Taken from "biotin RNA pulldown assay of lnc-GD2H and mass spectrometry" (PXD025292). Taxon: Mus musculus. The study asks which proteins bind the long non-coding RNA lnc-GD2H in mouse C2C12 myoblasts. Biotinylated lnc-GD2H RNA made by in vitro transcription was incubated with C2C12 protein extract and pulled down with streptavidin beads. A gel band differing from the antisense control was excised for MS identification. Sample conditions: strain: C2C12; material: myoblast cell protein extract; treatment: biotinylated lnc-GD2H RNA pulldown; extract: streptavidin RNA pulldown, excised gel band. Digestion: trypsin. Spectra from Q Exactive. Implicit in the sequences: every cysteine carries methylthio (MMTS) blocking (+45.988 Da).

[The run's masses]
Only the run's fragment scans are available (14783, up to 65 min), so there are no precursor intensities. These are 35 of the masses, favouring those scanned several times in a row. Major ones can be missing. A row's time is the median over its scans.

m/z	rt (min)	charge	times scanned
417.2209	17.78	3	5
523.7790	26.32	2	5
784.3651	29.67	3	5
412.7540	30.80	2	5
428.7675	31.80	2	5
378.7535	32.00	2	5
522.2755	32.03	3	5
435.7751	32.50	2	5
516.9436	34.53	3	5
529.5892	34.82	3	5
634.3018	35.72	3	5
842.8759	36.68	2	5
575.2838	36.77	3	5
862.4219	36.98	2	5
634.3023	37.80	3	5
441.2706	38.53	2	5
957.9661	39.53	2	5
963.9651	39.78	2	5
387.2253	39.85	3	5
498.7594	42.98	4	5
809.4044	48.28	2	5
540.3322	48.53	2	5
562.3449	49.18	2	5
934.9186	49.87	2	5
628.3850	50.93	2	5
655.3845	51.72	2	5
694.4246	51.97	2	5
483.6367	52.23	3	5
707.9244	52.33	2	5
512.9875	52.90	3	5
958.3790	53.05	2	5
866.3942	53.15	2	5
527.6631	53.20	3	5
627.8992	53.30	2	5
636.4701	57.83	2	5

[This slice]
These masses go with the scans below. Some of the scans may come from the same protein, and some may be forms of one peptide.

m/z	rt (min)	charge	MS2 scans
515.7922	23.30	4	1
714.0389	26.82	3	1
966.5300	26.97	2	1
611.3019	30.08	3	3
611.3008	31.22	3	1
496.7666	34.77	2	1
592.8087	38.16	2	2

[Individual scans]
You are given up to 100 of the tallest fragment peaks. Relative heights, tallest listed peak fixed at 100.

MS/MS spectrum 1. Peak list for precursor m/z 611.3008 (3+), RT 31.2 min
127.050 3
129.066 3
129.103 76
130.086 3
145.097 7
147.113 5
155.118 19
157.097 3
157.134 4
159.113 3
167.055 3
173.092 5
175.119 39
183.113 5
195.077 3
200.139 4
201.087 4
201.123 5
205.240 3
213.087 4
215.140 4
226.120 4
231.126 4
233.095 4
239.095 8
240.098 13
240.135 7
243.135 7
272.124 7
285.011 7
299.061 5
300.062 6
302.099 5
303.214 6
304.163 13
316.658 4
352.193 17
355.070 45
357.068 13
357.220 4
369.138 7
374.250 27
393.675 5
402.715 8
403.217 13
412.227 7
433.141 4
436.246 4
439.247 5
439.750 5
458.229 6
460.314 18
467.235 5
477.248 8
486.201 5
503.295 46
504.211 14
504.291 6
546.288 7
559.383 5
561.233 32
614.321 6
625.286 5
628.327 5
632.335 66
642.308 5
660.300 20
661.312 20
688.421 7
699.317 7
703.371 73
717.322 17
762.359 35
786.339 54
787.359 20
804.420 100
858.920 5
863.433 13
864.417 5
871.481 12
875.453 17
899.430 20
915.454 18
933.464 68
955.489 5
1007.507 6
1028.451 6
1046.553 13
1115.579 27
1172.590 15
Shortlist:
- [Gln->pyro-Glu]-QEAGSRSSLETNGKGAEK 90%
Protein: Ubiquitin carboxyl-terminal hydrolase 53 (Usp53, P15975)
What each peak is: y8 at 804.42 | y1-H2O at 129.10 | y7 at 703.37 | y9 at 933.46 | b8 at 786.34 | y11-H2O at 1115.58 | b9 at 899.43 | y9-H2O at 915.45 | y7++ at 352.19 | y10 at 1046.55 | y8++ at 402.72 | b4 at 369.14 | b7 at 699.32 | b10 at 1028.45 | y9-H2O++ at 458.23 | y1 at 147.11 | b8++ at 393.68 | y9++ at 467.24 | a2 at 213.09 | y1-NH3 at 130.09

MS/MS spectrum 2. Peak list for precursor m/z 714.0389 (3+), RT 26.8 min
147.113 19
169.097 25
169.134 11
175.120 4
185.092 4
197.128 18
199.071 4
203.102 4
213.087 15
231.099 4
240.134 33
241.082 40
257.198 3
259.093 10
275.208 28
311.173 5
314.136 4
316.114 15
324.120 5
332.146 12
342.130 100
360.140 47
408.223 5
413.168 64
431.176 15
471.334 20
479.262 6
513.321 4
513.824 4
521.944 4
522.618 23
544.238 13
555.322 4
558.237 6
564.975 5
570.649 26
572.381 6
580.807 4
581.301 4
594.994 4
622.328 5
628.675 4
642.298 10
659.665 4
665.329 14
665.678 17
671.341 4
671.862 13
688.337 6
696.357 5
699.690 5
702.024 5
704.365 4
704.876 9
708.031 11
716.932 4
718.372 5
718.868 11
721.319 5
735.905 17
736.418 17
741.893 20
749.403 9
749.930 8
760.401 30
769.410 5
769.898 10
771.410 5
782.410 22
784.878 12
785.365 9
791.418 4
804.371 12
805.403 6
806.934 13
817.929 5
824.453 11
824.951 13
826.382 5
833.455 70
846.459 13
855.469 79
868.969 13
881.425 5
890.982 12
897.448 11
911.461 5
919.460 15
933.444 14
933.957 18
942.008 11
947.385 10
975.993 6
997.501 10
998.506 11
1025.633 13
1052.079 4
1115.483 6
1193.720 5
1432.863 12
Shortlist:
- S[Phospho]ETAPAAPAAPAPVEKTPVKK 25%
Protein: Histone H1.3 (H1-3, P43277), if the peptide is right
What each peak is: y2 at 275.21 | y4 at 471.33 | y1 at 147.11 | b19++ at 933.44 | y9 at 1025.63 | b16++ at 784.88 | y14 at 1432.86 | precursor-H2O+++ at 708.03 | b20++ at 997.50 | b10 at 947.39 | y5 at 572.38 | b12 at 1115.48 | y11 at 1193.72 | b17-H2O++ at 826.38 | y14++ at 716.93 | y9++ M+1 at 513.82 | y9++ at 513.32 | b2-H3PO4 at 199.07 | y2-H2O at 257.20

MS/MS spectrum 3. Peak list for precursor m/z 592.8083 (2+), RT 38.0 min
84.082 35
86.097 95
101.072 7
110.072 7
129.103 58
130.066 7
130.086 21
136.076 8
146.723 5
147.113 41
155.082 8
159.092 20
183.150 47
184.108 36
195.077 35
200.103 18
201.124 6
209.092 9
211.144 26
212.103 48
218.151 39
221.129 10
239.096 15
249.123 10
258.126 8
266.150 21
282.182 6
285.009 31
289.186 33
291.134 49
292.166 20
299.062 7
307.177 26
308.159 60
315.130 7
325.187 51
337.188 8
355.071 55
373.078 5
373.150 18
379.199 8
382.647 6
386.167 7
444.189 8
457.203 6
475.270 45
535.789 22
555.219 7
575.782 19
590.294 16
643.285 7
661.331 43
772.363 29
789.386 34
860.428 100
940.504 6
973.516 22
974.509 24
Shortlist:
- GPGLGNREAEGK 90%
Protein: FERM and PDZ domain-containing protein 4 (Frmpd4, A2AFR3)
What each peak is: y8 at 860.43 | imm(L/I) at 86.10 | y1-H2O at 129.10 | b4 at 325.19 | b3 at 212.10 | y1 at 147.11 | a3 at 184.11 | imm(K-NH3) at 84.08 | b4-H2O at 307.18 | y9 at 973.52 | y1-NH3 at 130.09 | b2 at 155.08

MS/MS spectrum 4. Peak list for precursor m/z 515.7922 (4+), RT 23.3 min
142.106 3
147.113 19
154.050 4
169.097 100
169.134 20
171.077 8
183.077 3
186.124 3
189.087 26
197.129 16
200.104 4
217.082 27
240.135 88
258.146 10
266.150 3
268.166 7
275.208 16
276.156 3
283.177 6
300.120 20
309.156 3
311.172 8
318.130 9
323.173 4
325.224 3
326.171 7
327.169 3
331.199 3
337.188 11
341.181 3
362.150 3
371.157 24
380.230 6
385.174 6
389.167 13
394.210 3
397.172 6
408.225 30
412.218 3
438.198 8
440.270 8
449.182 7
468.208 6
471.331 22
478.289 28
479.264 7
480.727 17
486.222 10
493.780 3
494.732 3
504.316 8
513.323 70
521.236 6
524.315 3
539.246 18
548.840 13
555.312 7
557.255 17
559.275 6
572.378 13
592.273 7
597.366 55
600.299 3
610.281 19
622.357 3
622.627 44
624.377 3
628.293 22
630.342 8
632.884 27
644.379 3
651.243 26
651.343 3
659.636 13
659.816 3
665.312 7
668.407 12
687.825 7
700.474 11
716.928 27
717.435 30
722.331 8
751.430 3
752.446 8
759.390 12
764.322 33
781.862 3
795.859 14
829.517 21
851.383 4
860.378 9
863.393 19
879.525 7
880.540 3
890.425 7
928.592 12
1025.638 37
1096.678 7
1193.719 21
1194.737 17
Shortlist:
- SETAPAAPAAPAPVEKTPVKK 99%
Protein: Histone H1.3 (H1-3, P43277)
What each peak is: internal-AP at 169.10 | internal-APA at 240.14 | y9++ at 513.32 | y11++ at 597.37 | y9 at 1025.64 | internal-PAAPA at 408.23 | y14++ M+1 at 717.44 | y14+++ at 478.29 | b2 at 217.08 | y12++ at 632.88 | y14++ at 716.93 | a2 at 189.09 | b4-H2O at 371.16 | y4 at 471.33 | b7 at 628.29 | y11 at 1193.72 | y7 at 829.52 | b3-H2O at 300.12 | internal-PV-CO at 169.13 | y1 at 147.11 | b7-H2O at 610.28 | b6-H2O at 539.25 | b6 at 557.26 | internal-PV at 197.13 | y2 at 275.21 | y5 at 572.38 | b4 at 389.17 | y10++ at 548.84 | y13++ at 668.41 | y8 at 928.59 | y6 at 700.47 | internal-PAAP at 337.19 | internal-EK at 258.15 | b5 at 486.22 | b3 at 318.13 | y15++ at 752.45 | internal-APAA at 311.17 | y9-H2O++ at 504.32 | internal-PVEKT at 555.31 | internal-PVE at 326.17 | y10 at 1096.68 | internal-APV at 268.17 | internal-PAAPAA at 479.26 | b5-H2O at 468.21 | internal-PAPVEK at 622.36 | internal-PVK at 325.22 | internal-TAPA at 341.18 | y12-NH3++ at 624.38 | a7 at 600.30 | internal-PAP at 266.15

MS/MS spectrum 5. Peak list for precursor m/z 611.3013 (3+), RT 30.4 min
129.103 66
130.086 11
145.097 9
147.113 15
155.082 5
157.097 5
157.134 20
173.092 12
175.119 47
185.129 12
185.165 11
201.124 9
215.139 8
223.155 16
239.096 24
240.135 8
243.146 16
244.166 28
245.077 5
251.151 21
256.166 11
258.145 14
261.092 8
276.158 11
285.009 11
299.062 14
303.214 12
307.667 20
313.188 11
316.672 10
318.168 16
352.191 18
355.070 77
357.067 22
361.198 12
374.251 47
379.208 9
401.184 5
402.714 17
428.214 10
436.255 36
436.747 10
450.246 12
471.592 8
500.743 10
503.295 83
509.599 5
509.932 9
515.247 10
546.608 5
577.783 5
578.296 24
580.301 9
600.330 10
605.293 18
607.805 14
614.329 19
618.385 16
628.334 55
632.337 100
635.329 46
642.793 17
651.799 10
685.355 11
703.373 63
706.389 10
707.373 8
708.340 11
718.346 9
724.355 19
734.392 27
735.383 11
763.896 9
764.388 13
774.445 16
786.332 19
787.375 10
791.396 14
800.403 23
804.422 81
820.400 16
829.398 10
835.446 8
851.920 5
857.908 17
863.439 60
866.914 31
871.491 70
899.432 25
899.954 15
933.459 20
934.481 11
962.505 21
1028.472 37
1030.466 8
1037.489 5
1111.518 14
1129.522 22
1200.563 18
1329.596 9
Same precursor as scan 1. Recurring here: scan 1's b9, b10, y1, y7, y7++, y8, y8++ and y9.
Shortlist:
- [Gln->pyro-Glu]-QEAGSRSSLETNGKGAEK 90%
Protein: Ubiquitin carboxyl-terminal hydrolase 53 (Usp53, P15975)
What each peak is: y8 at 804.42 | y1-H2O at 129.10 | y7 at 703.37 | b10 at 1028.47 | b9 at 899.43 | b11 at 1129.52 | y9 at 933.46 | b8 at 786.33 | precursor-H2O+++ at 605.29 | y7++ at 352.19 | y8++ at 402.71 | y1 at 147.11 | y2-H2O at 258.15 | b11-H2O at 1111.52 | y2 at 276.16 | y7-H2O at 685.36 | y1-NH3 at 130.09 | y17-H2O++ at 851.92
Probable second peptide in the scan: HLQAQGVEVPSKDSLPK, 3+, precursor 611.67. Ions: y2 at 244.17 | b2 at 251.15 | b3 at 379.21 | b4 at 450.25 | b6 at 635.33 | b7 at 734.39 | b8 at 863.44 | y8 at 871.49 | b9 at 962.51

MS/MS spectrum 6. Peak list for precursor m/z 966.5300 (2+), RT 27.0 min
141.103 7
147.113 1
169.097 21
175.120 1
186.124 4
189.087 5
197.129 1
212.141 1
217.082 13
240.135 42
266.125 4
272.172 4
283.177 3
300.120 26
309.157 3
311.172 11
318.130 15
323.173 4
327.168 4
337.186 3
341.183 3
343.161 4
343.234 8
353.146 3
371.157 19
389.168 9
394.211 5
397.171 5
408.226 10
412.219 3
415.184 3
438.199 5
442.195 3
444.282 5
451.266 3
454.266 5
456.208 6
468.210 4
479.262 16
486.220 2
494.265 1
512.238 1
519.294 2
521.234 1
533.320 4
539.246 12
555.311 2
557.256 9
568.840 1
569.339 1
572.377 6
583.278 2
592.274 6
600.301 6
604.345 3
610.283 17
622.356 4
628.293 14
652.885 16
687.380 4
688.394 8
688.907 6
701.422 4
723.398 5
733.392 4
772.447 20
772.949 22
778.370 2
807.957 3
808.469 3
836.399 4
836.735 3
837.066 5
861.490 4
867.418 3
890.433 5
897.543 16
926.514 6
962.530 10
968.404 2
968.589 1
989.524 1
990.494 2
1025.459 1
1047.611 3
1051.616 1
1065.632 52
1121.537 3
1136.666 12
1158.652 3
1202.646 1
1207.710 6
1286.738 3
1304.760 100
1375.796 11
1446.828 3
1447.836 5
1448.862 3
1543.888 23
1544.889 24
Against scan 4, the neutral mass is about 128.09 Da lighter. Shared peaks include that scan's b2, b3, b4, b5, b6, b7 and y1. Shifted by that mass: that scan's y4 to 343.23 (y3 here), y5 to 444.28 (y4 here), y6 to 572.38 (y5 here), y7 to 701.42 (y6 here), y9 to 897.54 (y8 here).
Shortlist:
- SETAPAAPAAPAPVEKTPVK 99%
Protein: Histone H1.3 (H1-3, P43277)
What each peak is: y13 at 1304.76 | y10 at 1065.63 | internal-APA at 240.14 | b3-H2O at 300.12 | y16 M+1 at 1544.89 | y16 at 1543.89 | y16++ M+1 at 772.95 | internal-AP at 169.10 | y16++ at 772.45 | b4-H2O at 371.16 | b7-H2O at 610.28 | y13++ at 652.89 | y8 at 897.54 | internal-PAAPAA at 479.26 | b3 at 318.13 | b7 at 628.29 | b2 at 217.08 | b6-H2O at 539.25 | y11 at 1136.67 | internal-APAA at 311.17 | y14 at 1375.80 | internal-PAAPA at 408.23 | b6 at 557.26 | b4 at 389.17 | y3 at 343.23 | y14++ at 688.39 | internal-AP-CO at 141.10 | y5 at 572.38 | a7 at 600.30 | y12 at 1207.71 | y4 at 444.28 | y15 M+1 at 1447.84 | internal-PVEK at 454.27 | a2 at 189.09 | internal-PAPVEK at 622.36 | b5-H2O at 468.21 | y10++ at 533.32 | y6 at 701.42 | y13-H2O at 1286.74 | y15 at 1446.83 | y10-H2O at 1047.61 | b10 at 867.42 | internal-PAAP at 337.19 | internal-TAPA at 341.18 | y17++ at 807.96 | b5 at 486.22 | internal-PVEKT at 555.31 | b9-H2O at 778.37 | y11++ M+1 at 569.34 | y1 at 147.11 | y9 at 968.59 | internal-PV at 197.13 | y11++ at 568.84 | internal-PAPVE at 494.27

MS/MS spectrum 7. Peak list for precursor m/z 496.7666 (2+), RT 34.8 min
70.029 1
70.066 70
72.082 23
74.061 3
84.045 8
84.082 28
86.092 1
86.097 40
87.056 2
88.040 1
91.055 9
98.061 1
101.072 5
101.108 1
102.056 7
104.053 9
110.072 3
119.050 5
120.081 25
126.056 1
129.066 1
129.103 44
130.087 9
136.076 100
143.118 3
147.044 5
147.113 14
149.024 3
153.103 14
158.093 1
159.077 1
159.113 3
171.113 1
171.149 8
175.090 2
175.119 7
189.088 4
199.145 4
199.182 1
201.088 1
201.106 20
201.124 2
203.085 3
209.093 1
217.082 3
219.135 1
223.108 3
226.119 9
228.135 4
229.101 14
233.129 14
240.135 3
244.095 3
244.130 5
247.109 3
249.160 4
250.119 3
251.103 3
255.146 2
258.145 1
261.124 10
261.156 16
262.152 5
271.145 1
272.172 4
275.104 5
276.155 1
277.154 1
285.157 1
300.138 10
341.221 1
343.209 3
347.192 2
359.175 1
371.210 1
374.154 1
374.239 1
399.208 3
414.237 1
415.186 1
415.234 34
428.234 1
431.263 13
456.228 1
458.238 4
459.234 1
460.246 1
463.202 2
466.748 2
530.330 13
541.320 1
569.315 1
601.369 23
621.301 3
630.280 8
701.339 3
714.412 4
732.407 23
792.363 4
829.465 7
Shortlist:
- YPMAVGLNK 99%
Protein: Large ribosomal subunit protein eL36 (Rpl36, P47964)
What each peak is: imm(Y) at 136.08 | imm(P) at 70.07 | y1-H2O at 129.10 | imm(L/I) at 86.10 | y8++ at 415.23 | imm(K-NH3) at 84.08 | imm(V) at 72.08 | y6 at 601.37 | y7 at 732.41 | internal-PM-CO at 201.11 | y2 at 261.16 | internal-PM at 229.10 | y1 at 147.11 | a2 at 233.13 | y5 at 530.33 | y4 at 431.26 | b2 at 261.12 | internal-PMA at 300.14 | y1-NH3 at 130.09 | imm(M) at 104.05 | y8 at 829.47 | y2-NH3 at 244.13 | internal-LN at 228.14 | internal-AV-CO at 143.12 | internal-PMAV at 399.21 | internal-MA at 203.09 | imm(N) at 87.06 | internal-MA-CO at 175.09 | b4 at 463.20 | b3-H2O at 374.15 | y4-NH3 at 414.24 | internal-PMAVGL at 569.32 | imm(K) at 101.11 | internal-PMAVG at 456.23 | internal-AVGL at 341.22 | y3 at 374.24 | internal-AV at 171.11 | internal-MAVG at 359.18 | internal-GLN at 285.16

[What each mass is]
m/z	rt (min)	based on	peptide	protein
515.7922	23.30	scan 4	SETAPAAPAAPAPVEKTPVKK	H1-3
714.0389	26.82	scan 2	S[Phospho]ETAPAAPAAPAPVEKTPVKK (only a guess)	H1-3, if the peptide is right
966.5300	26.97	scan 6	SETAPAAPAAPAPVEKTPVK	H1-3
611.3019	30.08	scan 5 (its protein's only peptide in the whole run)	[Gln->pyro-Glu]-QEAGSRSSLETNGKGAEK	Usp53 (rests on one peptide)
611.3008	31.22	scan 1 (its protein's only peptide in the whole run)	[Gln->pyro-Glu]-QEAGSRSSLETNGKGAEK	Usp53 (rests on one peptide)
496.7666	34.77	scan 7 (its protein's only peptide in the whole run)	YPMAVGLNK	Rpl36 (rests on one peptide)
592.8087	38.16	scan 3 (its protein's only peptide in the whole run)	GPGLGNREAEGK	Frmpd4 (rests on one peptide)

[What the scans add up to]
- Scans 4 and 6: 2 peptides of Histone H1.3 (H1-3, P43277). These scans cover residues 2-22 of its 221 residues. Scan 2 may belong here too.